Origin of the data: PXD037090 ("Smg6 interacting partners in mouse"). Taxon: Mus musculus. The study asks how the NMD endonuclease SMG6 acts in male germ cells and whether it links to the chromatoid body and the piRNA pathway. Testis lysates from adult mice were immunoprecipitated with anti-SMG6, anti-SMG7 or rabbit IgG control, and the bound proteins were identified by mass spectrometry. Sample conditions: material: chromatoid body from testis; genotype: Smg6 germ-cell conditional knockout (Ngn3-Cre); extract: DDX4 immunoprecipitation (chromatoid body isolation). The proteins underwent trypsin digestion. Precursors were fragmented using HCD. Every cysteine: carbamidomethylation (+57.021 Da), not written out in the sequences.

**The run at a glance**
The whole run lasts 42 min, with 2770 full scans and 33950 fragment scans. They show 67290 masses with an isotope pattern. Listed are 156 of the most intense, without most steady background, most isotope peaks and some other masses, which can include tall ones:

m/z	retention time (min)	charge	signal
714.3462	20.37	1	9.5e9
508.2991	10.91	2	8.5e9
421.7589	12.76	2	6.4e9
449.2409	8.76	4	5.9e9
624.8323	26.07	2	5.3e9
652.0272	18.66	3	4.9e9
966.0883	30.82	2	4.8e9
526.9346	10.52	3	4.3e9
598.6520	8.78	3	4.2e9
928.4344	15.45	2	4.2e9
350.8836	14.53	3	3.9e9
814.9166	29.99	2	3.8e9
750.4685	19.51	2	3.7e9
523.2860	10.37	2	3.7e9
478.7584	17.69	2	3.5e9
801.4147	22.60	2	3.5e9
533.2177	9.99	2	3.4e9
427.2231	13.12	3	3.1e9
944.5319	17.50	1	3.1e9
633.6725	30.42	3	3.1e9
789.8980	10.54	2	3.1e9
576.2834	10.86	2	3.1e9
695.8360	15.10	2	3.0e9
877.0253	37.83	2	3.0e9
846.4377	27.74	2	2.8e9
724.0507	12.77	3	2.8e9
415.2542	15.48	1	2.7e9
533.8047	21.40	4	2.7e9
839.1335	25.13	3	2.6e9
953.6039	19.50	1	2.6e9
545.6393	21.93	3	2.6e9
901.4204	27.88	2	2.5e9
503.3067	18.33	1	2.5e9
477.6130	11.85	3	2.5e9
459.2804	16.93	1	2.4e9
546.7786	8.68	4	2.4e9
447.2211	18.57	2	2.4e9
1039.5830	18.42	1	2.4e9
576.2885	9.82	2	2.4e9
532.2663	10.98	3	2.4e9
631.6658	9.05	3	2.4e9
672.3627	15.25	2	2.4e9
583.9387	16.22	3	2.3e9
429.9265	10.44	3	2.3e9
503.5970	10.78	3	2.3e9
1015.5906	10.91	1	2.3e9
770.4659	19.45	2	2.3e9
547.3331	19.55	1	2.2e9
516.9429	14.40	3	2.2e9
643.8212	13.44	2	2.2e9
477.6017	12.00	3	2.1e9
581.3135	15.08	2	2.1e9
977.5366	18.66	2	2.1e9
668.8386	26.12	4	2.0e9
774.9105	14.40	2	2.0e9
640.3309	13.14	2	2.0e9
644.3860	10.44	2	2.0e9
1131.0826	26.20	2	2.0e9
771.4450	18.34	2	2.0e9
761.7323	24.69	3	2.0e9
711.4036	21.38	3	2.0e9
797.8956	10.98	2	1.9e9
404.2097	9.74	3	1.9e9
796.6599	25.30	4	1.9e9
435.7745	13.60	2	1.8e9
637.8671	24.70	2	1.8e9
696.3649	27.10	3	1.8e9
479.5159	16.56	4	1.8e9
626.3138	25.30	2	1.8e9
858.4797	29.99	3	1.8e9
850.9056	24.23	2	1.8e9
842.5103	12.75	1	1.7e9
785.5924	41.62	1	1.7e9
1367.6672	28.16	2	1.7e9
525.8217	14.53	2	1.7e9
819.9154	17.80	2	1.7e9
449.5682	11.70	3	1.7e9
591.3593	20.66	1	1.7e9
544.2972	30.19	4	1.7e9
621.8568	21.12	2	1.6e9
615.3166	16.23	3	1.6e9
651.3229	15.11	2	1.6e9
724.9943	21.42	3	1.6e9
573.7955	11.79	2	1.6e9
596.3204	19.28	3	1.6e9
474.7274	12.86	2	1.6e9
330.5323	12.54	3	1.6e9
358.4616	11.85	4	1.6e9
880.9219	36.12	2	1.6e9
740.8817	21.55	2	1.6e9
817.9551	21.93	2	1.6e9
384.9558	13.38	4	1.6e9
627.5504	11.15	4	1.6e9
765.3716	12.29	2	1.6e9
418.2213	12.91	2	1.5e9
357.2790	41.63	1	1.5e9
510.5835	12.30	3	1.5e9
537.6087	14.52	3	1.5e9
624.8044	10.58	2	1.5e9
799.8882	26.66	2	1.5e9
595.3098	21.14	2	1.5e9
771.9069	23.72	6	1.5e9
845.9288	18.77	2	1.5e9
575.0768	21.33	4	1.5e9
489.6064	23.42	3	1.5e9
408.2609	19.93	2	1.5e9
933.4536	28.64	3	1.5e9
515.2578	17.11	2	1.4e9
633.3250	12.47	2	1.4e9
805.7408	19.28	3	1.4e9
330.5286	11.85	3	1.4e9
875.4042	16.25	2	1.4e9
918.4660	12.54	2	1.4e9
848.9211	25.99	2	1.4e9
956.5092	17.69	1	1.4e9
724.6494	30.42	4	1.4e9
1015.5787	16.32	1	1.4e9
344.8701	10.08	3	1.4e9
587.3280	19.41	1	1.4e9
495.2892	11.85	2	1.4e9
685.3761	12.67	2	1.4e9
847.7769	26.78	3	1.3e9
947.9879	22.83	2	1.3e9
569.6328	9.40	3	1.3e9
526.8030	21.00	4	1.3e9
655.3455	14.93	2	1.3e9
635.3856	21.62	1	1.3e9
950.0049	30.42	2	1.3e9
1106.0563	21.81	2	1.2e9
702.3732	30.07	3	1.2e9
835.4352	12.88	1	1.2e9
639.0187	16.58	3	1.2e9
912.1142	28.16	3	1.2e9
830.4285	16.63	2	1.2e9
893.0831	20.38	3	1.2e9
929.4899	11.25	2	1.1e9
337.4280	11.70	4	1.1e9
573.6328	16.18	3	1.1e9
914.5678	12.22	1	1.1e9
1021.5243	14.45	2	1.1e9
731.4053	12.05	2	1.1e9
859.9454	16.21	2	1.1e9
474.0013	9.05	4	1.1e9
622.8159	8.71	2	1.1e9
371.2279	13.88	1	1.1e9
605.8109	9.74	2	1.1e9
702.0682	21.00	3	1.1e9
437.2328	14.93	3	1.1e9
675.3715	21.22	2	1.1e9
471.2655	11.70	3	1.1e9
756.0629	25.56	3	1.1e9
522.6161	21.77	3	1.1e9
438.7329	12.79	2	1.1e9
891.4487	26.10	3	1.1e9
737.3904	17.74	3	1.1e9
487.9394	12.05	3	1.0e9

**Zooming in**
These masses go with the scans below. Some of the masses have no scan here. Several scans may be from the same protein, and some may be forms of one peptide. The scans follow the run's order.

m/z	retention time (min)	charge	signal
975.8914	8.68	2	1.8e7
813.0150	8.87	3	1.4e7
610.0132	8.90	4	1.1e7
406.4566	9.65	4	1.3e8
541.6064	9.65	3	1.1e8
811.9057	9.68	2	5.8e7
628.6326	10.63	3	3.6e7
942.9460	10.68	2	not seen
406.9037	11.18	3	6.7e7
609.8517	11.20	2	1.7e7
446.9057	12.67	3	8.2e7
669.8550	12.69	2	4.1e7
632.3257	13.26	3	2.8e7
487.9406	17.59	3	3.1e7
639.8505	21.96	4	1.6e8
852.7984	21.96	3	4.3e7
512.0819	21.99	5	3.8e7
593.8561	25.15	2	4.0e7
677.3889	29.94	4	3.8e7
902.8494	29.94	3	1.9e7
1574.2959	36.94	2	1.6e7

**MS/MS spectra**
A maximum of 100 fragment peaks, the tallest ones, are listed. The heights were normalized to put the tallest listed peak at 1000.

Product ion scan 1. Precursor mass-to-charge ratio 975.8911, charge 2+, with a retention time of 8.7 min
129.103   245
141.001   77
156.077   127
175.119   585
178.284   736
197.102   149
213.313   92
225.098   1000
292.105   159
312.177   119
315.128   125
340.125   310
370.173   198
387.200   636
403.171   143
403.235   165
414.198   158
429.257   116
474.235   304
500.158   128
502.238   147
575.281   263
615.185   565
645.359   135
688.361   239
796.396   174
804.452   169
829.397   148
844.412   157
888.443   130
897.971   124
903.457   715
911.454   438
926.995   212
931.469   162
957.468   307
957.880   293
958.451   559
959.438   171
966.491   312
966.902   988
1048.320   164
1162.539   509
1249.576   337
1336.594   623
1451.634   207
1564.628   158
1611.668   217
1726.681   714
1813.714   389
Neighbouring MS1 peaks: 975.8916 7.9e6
Best match: HSDCDSSGSDNTLTSPDR
P(correct): 0.99
Also possible: nothing close
Protein: Serine/threonine-protein kinase VRK3 (Vrk3, Q8K3G5)
Marked peaks: 225.098 b2, 966.902 prec-H2O²⁺, 903.457 y8, 1726.681 y16, 387.200 y3, 1336.594 y13, 175.119 y1, 615.185 b5, 1162.539 y11, 1813.714 y17, 1249.576 y12, 340.125 b3, 474.235 y4, 575.281 y5, 688.361 y6, 1611.668 y15, 1451.634 y14, 370.173 y3-NH3, 1048.320 b10, 197.102 a2, 500.158 b4

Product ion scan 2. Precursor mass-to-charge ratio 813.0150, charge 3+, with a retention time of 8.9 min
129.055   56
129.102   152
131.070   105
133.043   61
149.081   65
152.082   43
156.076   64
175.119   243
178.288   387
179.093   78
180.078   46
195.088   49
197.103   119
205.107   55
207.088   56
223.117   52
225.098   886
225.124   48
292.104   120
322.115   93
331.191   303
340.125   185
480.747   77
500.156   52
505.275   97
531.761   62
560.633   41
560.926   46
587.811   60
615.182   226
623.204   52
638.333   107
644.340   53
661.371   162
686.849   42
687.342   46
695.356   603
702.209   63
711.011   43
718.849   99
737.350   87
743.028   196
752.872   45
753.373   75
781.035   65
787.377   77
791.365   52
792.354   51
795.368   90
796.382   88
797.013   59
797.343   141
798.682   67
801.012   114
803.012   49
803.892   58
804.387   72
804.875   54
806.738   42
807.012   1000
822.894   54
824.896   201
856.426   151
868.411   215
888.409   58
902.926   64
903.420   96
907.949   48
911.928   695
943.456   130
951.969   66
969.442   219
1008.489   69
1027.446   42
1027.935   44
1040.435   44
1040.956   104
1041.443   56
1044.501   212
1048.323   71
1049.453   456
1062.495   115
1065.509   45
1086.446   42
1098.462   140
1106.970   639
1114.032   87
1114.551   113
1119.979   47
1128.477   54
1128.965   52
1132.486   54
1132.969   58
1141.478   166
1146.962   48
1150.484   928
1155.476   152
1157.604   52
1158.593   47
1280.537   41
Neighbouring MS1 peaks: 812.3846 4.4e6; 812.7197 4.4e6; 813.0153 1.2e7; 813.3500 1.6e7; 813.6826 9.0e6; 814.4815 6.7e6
Relative to scan 1, this peptide measures about 486.26 Da heavier. Recurring here: that scan's b2, b3, b4, b5, b10 and y1.
Best match: HSDCDSSGSDNTLTSPDRATGTR
P(correct): 0.99
Also possible: nothing close
Protein: Serine/threonine-protein kinase VRK3 (Vrk3, Q8K3G5)
Marked peaks: 807.012 prec-H2O³⁺, 1150.484 y22²⁺, 225.098 b2, 911.928 y18²⁺, 1106.970 y21²⁺, 695.356 y13²⁺, 1049.453 y20²⁺, 331.191 y6²⁺, 175.119 y1, 615.182 b5, 969.442 y19²⁺, 868.411 y17²⁺, 1044.501 y10-NH3, 824.896 y16²⁺, 340.125 b3, 1141.478 y22-H2O²⁺, 661.371 y6, 856.426 y8-NH3, 1098.462 y21-NH3²⁺, 943.456 y9-NH3, 197.103 a2, 638.333 y12²⁺, 1040.956 y20-NH3²⁺, 505.275 y5, 903.420 y18-NH3²⁺, 322.115 b3-H2O, 796.382 y15²⁺, 480.747 y9²⁺, 787.377 y15-H2O²⁺, 753.373 y14²⁺ 13C, 1048.323 b10, 902.926 y18-H2O²⁺, 702.209 b6, 133.043 Imm-C(cam), 587.811 y11²⁺, 207.088 b2-H2O, 644.340 y6-NH3, 500.156 b4, 623.204 b12-H2O²⁺, 752.872 y14²⁺, 686.849 y13-NH3²⁺

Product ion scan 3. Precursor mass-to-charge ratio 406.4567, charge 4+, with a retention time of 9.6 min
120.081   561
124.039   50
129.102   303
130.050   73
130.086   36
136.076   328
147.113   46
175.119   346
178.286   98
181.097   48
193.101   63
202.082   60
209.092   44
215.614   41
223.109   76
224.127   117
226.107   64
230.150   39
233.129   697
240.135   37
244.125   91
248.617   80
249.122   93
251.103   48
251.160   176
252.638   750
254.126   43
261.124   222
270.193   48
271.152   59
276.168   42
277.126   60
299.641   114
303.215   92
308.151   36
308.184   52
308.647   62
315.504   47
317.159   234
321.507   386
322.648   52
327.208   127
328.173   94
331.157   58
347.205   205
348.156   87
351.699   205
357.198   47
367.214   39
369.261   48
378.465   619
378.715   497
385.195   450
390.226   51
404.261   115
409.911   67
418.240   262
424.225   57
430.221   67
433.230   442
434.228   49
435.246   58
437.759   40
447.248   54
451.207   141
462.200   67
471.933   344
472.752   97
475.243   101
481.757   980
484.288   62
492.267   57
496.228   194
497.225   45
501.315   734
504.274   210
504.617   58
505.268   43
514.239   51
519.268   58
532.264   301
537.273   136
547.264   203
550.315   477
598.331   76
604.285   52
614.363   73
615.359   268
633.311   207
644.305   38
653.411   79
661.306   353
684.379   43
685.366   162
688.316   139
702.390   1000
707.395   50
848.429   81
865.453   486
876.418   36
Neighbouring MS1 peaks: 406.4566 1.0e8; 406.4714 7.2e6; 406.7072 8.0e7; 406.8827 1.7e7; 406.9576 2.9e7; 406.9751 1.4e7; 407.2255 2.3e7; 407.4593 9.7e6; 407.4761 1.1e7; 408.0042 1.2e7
Best match: GGNRFEPYSNPTKR
P(correct): 0.99
Also possible: nothing close
Protein: Heterogeneous nuclear ribonucleoprotein M (Hnrnpm, Q9D0E1)
Marked peaks: 702.390 y6, 481.757 y8²⁺, 501.315 y4, 233.129 int. PY-CO, 120.081 Imm-F, 865.453 y7, 385.195 b4, 433.230 y7²⁺, 321.507 y8³⁺, 661.306 b6, 175.119 y1, 136.076 Imm-Y, 532.264 b5, 615.359 y5, 261.124 int. PY, 633.311 a6, 351.699 y6²⁺, 547.264 int. NRFE, 251.160 y4²⁺, 685.366 y6-NH3, 537.273 y9-H2O²⁺, 404.261 y3, 475.243 int. GNRF, 472.752 y8-H2O²⁺, 328.173 int. GNR, 303.215 y2, 348.156 int. PYS, 848.429 y7-NH3, 223.109 int. YS-CO, 598.331 y5-NH3, 462.200 int. PYSN, 193.101 b4²⁺, 484.288 y4-NH3, 202.082 int. SN, 271.152 int. NR, 331.157 b6²⁺, 424.225 y7-H2O²⁺, 308.184 y5²⁺, 251.103 int. YS, 357.198 a4, 684.379 y6-H2O, 230.150 int. TK

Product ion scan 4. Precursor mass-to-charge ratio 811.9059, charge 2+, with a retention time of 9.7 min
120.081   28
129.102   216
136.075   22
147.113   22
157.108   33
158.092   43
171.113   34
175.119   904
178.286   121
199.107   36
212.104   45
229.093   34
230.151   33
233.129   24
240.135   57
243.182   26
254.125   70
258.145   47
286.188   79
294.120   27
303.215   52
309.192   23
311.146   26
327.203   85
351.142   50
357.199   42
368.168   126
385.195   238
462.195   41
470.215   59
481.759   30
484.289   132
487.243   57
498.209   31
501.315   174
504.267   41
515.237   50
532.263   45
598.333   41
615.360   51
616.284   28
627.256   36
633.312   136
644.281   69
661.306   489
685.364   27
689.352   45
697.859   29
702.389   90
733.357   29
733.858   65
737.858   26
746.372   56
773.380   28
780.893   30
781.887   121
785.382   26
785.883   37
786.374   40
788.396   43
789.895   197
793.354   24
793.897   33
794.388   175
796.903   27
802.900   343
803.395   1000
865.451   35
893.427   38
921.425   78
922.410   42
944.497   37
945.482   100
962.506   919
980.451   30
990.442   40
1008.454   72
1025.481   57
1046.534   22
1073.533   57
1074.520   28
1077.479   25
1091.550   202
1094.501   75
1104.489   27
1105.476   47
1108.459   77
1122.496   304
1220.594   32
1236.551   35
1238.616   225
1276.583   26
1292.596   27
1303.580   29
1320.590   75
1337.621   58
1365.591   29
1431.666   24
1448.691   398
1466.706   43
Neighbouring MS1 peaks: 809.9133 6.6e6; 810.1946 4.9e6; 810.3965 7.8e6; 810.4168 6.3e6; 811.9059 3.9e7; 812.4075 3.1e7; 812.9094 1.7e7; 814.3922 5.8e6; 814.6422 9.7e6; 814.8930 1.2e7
The same neutral mass as scan 3, at another charge and at about the same time. Recurring here: scan 3's b6, y1, y2, y4, y5, y6, y7 and y8²⁺.
Best match: GGNRFEPYSNPTKR
P(correct): 0.99
Also possible: nothing close
Protein: Heterogeneous nuclear ribonucleoprotein M (Hnrnpm, Q9D0E1)
Marked peaks: 803.395 prec-NH3²⁺, 962.506 y8, 175.119 y1, 661.306 b6, 1448.691 b13, 802.900 prec-H2O²⁺, 1122.496 b10, 385.195 b4, 1238.616 y10, 1091.550 y9, 501.315 y4, 633.312 a6, 484.289 y4-NH3, 368.168 b4-NH3, 945.482 y8-NH3, 702.389 y6, 327.203 int. PTK, 286.188 y2-NH3, 921.425 b8, 1094.501 a10, 1320.590 b12, 1008.454 b9, 644.281 b6-NH3, 1073.533 y9-H2O, 746.372 y12-NH3²⁺, 303.215 y2, 615.360 y5, 515.237 b5-NH3, 1105.476 b10-NH3, 689.352 y11-NH3²⁺, 212.104 int. NP, 532.263 b5, 158.092 y1-NH3, 357.199 a4, 504.267 a5, 598.333 y5-NH3, 462.195 int. PYSN, 990.442 b9-H2O, 893.427 a8, 944.497 y8-H2O, 199.107 int. PT, 865.451 y7, 171.113 int. PT-CO, 229.093 b3, 230.151 int. TK, 157.108 y1-H2O, 481.759 y8²⁺, 697.859 y11²⁺, 1303.580 b12-NH3, 1074.520 y9-NH3, 120.081 Imm-F, 1104.489 b10-H2O, 1292.596 a12, 685.364 y6-NH3, 1431.666 b13-NH3, 309.192 int. PTK-H2O, 136.075 Imm-Y

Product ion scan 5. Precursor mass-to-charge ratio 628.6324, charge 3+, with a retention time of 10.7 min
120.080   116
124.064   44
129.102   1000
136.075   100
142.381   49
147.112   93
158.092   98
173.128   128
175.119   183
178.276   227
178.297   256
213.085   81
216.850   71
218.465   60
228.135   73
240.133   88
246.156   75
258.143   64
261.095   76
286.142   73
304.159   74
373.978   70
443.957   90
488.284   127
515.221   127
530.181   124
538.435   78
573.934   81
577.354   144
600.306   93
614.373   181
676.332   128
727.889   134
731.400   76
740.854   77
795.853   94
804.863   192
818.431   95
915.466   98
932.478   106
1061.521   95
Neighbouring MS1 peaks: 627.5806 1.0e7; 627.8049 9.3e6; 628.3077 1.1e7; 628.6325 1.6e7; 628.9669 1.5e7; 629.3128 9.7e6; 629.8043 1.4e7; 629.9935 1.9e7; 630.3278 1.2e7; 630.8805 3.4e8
Best match: FKEGTEMENSKDELAR
P(correct): 0.98
Also possible: nothing close
Protein: Nucleotide exchange factor SIL1 (Sil1, Q9EPK6)
Marked peaks: 804.863 y14²⁺, 175.119 y1, 488.284 y4, 120.080 Imm-F, 932.478 y8, 158.092 y1-NH3, 1061.521 y9, 818.431 y7, 795.853 y14-H2O²⁺, 731.400 y6, 246.156 y2

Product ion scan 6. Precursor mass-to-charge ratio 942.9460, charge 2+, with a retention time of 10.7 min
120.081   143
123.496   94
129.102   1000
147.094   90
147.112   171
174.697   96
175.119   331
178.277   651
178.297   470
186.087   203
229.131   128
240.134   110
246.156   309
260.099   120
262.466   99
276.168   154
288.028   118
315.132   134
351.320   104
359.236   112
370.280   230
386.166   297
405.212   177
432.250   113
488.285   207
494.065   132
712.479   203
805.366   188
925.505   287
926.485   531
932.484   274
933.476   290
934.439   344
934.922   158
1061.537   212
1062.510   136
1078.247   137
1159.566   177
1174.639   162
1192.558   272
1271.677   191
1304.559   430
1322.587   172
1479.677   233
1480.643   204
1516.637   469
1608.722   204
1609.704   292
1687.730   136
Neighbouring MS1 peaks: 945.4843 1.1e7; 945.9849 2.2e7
Best match: FKEGTEMENSKDELAR with an M+1 precursor
P(correct): 0.99
Also possible: nothing close
Protein: Nucleotide exchange factor SIL1 (Sil1, Q9EPK6)
Marked peaks: 1304.559 y11-NH3, 175.119 y1, 246.156 y2, 932.484 y8, 1192.558 y10, 1479.677 y13, 1061.537 y9, 488.285 y4, 1608.722 y14, 805.366 b7-H2O, 405.212 b3, 276.168 b2, 120.081 Imm-F, 229.131 y2-NH3, 359.236 y3

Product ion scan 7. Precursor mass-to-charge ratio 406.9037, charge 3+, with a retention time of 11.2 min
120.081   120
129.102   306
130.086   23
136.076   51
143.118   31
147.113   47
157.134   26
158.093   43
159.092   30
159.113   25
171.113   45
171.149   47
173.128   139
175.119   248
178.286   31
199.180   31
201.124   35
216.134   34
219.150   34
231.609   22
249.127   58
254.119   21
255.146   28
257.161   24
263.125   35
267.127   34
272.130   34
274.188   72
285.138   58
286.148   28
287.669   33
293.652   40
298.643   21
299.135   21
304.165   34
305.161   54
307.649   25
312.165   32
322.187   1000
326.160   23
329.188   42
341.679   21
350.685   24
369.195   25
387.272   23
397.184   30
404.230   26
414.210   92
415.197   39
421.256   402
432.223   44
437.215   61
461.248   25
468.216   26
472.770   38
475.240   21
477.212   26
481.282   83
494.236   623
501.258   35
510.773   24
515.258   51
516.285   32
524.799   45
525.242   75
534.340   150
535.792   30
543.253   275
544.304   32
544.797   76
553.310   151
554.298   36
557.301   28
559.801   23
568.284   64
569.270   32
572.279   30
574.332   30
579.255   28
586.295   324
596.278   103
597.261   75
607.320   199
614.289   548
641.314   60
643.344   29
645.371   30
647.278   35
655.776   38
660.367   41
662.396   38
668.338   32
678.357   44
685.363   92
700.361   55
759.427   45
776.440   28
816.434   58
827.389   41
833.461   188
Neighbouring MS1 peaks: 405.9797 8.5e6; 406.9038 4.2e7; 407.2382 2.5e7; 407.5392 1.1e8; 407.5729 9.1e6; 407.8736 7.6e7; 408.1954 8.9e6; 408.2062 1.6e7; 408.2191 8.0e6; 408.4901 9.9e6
Best match: LGSKGNQIFVR
P(correct): 0.99
Also possible: nothing close
Protein: Myelin expression factor 2 (Myef2, Q8C854)
Marked peaks: 421.256 y3, 175.119 y1, 833.461 y7, 553.310 y10²⁺, 534.340 y4, 120.081 Imm-F, 685.363 b7, 481.282 y8²⁺, 544.797 y10-NH3²⁺, 274.188 y2, 816.434 y7-NH3, 171.113 b2, 524.799 y9²⁺, 158.093 y1-NH3, 662.396 y5, 472.770 y8-NH3²⁺, 544.304 y10-H2O²⁺, 516.285 y9-NH3²⁺, 668.338 b7-NH3, 143.118 a2, 645.371 y5-NH3, 776.440 y6, 557.301 b6, 404.230 y3-NH3, 257.161 y2-NH3
Looks chimeric with: EREQALGDFR, charge 3, m/z 407.54; its peaks: 286.148 b2, 322.187 y2, 415.197 b3, 437.215 y3, 494.236 y4, 543.253 b4, 607.320 y5, 614.289 b5, 678.357 y6

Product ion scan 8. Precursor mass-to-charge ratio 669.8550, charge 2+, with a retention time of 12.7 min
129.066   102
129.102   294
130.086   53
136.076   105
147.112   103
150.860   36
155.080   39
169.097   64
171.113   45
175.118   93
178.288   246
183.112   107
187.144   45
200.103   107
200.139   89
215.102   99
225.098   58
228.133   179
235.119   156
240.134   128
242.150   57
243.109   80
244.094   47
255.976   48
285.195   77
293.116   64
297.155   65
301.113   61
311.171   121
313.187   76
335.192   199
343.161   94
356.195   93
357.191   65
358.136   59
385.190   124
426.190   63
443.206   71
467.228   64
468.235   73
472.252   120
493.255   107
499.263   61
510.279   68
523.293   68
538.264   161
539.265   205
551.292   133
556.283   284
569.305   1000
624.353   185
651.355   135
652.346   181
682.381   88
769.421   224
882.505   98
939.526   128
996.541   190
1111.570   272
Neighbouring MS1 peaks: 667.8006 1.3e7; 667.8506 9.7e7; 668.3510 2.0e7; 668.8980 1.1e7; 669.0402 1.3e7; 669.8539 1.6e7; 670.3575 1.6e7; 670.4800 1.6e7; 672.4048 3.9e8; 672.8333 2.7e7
Best match: GAVDGGLSIPHSTK
P(correct): 0.99
Also possible: nothing close
Protein: Large ribosomal subunit protein uL18 (Rpl5, P47962)
Marked peaks: 569.305 y5, 129.102 y1-H2O, 556.283 y11²⁺, 1111.570 y11, 769.421 y7, 335.192 y3, 996.541 y10, 228.133 b3, 235.119 int. PH, 551.292 y5-H2O, 939.526 y9, 472.252 y4, 147.112 y1, 129.066 b2, 215.102 int. VD, 882.505 y8, 343.161 b4, 200.139 a3, 682.381 y6, 225.098 int. HS, 130.086 y1-NH3, 171.113 int. AV

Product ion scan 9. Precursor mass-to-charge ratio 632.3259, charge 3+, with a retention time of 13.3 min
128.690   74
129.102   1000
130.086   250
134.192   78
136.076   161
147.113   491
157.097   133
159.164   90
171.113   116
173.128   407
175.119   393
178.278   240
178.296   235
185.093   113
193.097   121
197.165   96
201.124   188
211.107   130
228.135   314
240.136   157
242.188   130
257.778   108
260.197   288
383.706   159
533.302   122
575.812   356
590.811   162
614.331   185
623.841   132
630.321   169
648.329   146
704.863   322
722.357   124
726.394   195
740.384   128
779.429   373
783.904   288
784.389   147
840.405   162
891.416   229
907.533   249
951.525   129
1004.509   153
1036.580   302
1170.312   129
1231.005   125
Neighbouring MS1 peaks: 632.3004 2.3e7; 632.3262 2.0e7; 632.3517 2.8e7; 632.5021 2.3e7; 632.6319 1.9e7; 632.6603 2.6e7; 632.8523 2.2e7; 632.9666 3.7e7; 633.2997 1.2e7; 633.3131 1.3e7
Best match: SLQSALDDNPKHVVSER
P(correct): 0.99
Also possible: nothing close
Protein: Serine/threonine-protein kinase VRK3 (Vrk3, Q8K3G5)
Marked peaks: 173.128 a2, 175.119 y1, 704.863 y12²⁺, 783.904 y14²⁺, 726.394 y6, 201.124 b2, 590.811 y10²⁺, 648.329 y11²⁺, 951.525 y8, 740.384 y13²⁺, 533.302 y9²⁺

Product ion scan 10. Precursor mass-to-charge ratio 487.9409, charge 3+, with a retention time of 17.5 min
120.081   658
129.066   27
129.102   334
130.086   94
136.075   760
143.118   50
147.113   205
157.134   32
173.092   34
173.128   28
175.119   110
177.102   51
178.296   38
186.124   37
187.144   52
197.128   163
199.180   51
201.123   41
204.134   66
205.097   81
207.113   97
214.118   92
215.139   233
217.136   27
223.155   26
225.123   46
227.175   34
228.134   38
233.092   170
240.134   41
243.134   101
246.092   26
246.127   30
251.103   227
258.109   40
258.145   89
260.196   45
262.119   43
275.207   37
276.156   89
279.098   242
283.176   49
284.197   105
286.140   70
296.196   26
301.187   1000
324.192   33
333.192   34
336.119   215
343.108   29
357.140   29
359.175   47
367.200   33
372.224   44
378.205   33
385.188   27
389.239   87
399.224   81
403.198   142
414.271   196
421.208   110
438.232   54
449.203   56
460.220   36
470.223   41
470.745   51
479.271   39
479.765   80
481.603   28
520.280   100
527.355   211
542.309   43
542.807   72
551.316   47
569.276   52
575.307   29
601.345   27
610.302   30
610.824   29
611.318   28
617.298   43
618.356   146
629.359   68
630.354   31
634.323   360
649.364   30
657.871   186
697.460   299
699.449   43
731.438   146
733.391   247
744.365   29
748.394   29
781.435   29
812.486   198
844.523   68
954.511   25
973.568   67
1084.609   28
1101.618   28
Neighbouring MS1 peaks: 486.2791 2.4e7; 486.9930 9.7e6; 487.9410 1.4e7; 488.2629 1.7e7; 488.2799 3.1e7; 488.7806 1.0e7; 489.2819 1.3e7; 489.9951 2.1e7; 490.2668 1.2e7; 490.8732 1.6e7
Best match: FGGVQELLSQQKK
P(correct): 0.99
Also possible: nothing close
Protein: ADP-ribose glycohydrolase OARD1 (Oard1, Q8R5F3)
Marked peaks: 120.081 Imm-F, 129.102 y1-H2O, 147.113 y1, 657.871 y12²⁺, 618.356 y5, 731.438 y6, 130.086 y1-NH3, 214.118 int. GGV, 205.097 b2, 542.807 y9-NH3²⁺, 844.523 y7, 629.359 y11²⁺, 973.568 y8, 177.102 a2, 551.316 y9²⁺, 262.119 b3, 542.309 y9-H2O²⁺, 275.207 y2, 649.364 y12-NH3²⁺, 1101.618 y9, 1084.609 y9-NH3
Looks chimeric with: YDGIILPGK, charge 2, m/z 488.28; its peaks: 204.134 y2, 279.098 b2, 301.187 y3, 336.119 b3, 414.271 y4, 449.203 b4, 527.355 y5, 697.460 y7, 812.486 y8

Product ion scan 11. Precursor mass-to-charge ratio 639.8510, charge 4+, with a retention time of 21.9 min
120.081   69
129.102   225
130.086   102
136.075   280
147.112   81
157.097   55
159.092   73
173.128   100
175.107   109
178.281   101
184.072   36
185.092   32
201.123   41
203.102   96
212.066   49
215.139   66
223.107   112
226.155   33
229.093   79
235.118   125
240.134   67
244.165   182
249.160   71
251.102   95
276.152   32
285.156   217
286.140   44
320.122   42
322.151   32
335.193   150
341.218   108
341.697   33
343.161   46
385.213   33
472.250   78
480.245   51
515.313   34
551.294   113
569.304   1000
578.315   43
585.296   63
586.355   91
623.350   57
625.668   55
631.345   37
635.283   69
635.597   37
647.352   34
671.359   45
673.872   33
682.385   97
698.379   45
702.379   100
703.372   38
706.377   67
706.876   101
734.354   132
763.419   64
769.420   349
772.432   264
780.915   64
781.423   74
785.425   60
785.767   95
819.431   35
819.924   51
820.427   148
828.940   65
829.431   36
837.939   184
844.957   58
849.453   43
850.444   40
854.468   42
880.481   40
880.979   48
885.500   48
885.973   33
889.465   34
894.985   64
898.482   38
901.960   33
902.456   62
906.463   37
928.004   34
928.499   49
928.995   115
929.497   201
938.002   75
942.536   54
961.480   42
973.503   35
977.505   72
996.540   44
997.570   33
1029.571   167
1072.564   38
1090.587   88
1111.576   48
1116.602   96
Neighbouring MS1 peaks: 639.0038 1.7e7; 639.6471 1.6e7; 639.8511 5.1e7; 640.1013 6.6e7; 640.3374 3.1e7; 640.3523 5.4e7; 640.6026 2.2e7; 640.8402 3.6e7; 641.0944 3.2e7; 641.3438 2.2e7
Compared with scan 8, the neutral mass is about 1217.68 Da heavier. The peaks in common include that scan's y1, y3, y4, y5, y6, y7, y10 and y11.
Best match: TTTGNKVFGALKGAVDGGLSIPHSTK
P(correct): 0.99
Also possible: nothing close
Protein: Large ribosomal subunit protein uL18 (Rpl5, P47962)
Marked peaks: 569.304 y5, 769.420 y7, 129.102 y1-H2O, 285.156 y5²⁺, 929.497 b20-NH3²⁺, 837.939 b18²⁺, 335.193 y3, 235.118 int. PH, 928.995 b20-H2O²⁺, 551.294 y5-H2O, 175.107 a2, 130.086 y1-NH3, 702.379 b7, 173.128 int. LS-CO, 682.385 y6, 203.102 b2, 1090.587 b11, 147.112 y1, 472.250 y4, 938.002 b20²⁺, 781.423 b16²⁺ 13C, 159.092 y3-H2O²⁺, 977.505 b10, 120.081 Imm-F, 828.940 b18-H2O²⁺, 780.915 b16²⁺, 585.296 b6-H2O, 785.425 y24³⁺, 625.668 b20³⁺, 480.245 b10-H2O²⁺, 928.499 y19²⁺ 13C, 1111.576 y11, 343.161 b4-H2O, 286.140 b3-H2O, 996.540 y10, 849.453 b8, 854.468 y18²⁺, 201.123 int. LS, 1072.564 b11-H2O, 635.597 prec-NH3⁴⁺, 906.463 b9, 829.431 b18-NH3²⁺, 928.004 y19²⁺, 673.872 b14²⁺, 385.213 y7²⁺, 341.697 y6²⁺, 885.973 b19-NH3²⁺, 185.092 b2-H2O, 276.152 a3, 322.151 int. PHS

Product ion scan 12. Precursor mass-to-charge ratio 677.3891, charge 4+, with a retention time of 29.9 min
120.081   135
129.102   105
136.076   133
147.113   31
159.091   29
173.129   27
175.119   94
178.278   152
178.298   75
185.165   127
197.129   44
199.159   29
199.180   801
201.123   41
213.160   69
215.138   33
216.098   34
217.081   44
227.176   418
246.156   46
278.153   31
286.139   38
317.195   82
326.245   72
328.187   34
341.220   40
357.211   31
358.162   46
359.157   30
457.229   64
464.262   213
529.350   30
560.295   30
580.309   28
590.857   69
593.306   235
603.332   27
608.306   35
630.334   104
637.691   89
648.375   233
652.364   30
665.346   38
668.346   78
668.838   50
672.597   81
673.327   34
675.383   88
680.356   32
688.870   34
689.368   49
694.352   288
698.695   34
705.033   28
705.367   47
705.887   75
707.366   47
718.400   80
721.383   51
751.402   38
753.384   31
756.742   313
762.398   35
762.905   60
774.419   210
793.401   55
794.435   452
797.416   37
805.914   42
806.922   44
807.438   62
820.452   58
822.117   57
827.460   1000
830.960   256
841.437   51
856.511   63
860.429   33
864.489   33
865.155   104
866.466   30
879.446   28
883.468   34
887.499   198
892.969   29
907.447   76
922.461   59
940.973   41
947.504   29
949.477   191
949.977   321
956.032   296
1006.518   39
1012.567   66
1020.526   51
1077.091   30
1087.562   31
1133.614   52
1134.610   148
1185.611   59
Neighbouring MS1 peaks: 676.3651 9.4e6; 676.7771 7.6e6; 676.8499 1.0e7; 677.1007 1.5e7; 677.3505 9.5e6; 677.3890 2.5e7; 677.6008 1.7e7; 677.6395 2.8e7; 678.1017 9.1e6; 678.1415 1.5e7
Best match: LIVLDEIHLLHDDRGPVLEALVAR
P(correct): 0.99
Also possible: nothing close
Protein: U5 small nuclear ribonucleoprotein 200 kDa helicase (Snrnp200, Q6P4T2)
Marked peaks: 827.460 y22³⁺, 199.180 a2, 794.435 y21³⁺, 227.176 b2, 756.742 y20³⁺, 956.032 y17²⁺, 830.960 y15²⁺, 648.375 y12²⁺, 774.419 y14²⁺, 887.499 y16²⁺, 1134.610 y20²⁺, 185.165 int. IV-CO, 865.155 y23³⁺, 175.119 y1, 637.691 y17³⁺, 675.383 y18³⁺, 718.400 y19³⁺, 705.887 y13²⁺, 326.245 b3, 590.857 y11²⁺, 213.160 int. IV, 1012.567 y18²⁺, 457.229 int. VLDE, 358.162 int. LDE, 246.156 y2, 197.129 int. PV, 328.187 int. VLD, 529.350 y5, 1077.091 y19²⁺
Looks chimeric with: RTPFGAYGGLLKDFSATDLTEFAAR, charge 4, m/z 676.85; its peaks: 317.195 y3, 464.262 y4, 593.306 y5, 630.334 b6, 694.352 y6, 793.401 b7, 807.438 y7, 907.447 b9, 922.461 y8, 1020.526 b10, 1133.614 b11

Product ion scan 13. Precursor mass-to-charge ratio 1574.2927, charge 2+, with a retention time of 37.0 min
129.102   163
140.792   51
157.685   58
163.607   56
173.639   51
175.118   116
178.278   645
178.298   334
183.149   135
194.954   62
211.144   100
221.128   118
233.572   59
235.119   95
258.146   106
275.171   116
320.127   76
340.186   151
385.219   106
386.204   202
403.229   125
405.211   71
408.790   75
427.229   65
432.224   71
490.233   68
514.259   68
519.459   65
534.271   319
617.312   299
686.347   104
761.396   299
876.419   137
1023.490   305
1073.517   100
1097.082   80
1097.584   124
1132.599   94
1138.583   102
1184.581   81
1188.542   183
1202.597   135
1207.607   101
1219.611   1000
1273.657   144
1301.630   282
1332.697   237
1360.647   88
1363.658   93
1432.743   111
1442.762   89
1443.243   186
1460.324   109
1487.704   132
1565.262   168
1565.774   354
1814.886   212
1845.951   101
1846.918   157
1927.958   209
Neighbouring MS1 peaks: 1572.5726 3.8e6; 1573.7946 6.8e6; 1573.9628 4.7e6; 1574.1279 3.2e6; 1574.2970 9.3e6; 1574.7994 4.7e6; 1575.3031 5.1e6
Best match: FDGILGMGYPHISVNNVLPVFDNLMQQK with an M+1 precursor
P(correct): 0.90
Also possible: nothing close
Protein: Cathepsin D (Ctsd, P18242)
Marked peaks: 1219.611 y10, 1565.774 prec-NH3²⁺ 13C, 534.271 y4, 1023.490 y8, 761.396 y6, 1301.630 b12, 1332.697 y11, 1814.886 b17, 1927.958 b18, 386.204 y3-NH3, 1188.542 b11, 1565.262 prec-NH3²⁺, 129.102 y1-H2O, 876.419 y7, 1202.597 y10-NH3, 183.149 int. LP-CO, 403.229 y3, 1097.584 y19²⁺ 13C, 275.171 y2, 258.146 y2-NH3, 385.219 y3-H2O, 686.347 int. PVFDNL, 1845.951 y16, 211.144 int. LP, 235.119 int. PH, 1184.581 b22-H2O²⁺, 1097.082 y19²⁺, 320.127 b3, 427.229 int. VNNV

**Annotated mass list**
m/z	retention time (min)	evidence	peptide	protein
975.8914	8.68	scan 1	HSDCDSSGSDNTLTSPDR	Vrk3
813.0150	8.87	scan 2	HSDCDSSGSDNTLTSPDRATGTR	Vrk3
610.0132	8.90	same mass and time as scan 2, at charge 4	HSDCDSSGSDNTLTSPDRATGTR	Vrk3
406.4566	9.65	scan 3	GGNRFEPYSNPTKR	Hnrnpm
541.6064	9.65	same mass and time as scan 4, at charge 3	GGNRFEPYSNPTKR	Hnrnpm
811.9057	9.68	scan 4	GGNRFEPYSNPTKR	Hnrnpm
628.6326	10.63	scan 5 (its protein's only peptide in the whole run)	FKEGTEMENSKDELAR	Sil1 (rests on one peptide)
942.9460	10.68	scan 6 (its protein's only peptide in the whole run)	FKEGTEMENSKDELAR with an M+1 precursor	Sil1 (rests on one peptide)
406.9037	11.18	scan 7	LGSKGNQIFVR	Myef2
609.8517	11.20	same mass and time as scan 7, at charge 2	LGSKGNQIFVR	Myef2
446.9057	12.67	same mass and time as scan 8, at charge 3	GAVDGGLSIPHSTK	Rpl5
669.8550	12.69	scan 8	GAVDGGLSIPHSTK	Rpl5
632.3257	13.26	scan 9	SLQSALDDNPKHVVSER	Vrk3
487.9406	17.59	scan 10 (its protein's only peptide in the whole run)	FGGVQELLSQQKK	Oard1 (rests on one peptide)
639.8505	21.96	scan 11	TTTGNKVFGALKGAVDGGLSIPHSTK	Rpl5
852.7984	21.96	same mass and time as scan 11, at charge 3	TTTGNKVFGALKGAVDGGLSIPHSTK	Rpl5
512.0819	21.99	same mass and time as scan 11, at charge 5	TTTGNKVFGALKGAVDGGLSIPHSTK	Rpl5
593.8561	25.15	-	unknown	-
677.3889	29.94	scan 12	LIVLDEIHLLHDDRGPVLEALVAR	Snrnp200
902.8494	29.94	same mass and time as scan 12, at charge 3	LIVLDEIHLLHDDRGPVLEALVAR	Snrnp200
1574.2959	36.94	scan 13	FDGILGMGYPHISVNNVLPVFDNLMQQK with an M+1 precursor	Ctsd

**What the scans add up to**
- Scans 1, 2 and 9: 3 peptides of Serine/threonine-protein kinase VRK3 (Vrk3, Q8K3G5). These scans cover residues 77-99 and 244-260 of its 453 residues.
- Scans 8 and 11: 2 peptides of Large ribosomal subunit protein uL18 (Rpl5, P47962). These scans cover residues 153-178 of its 297 residues.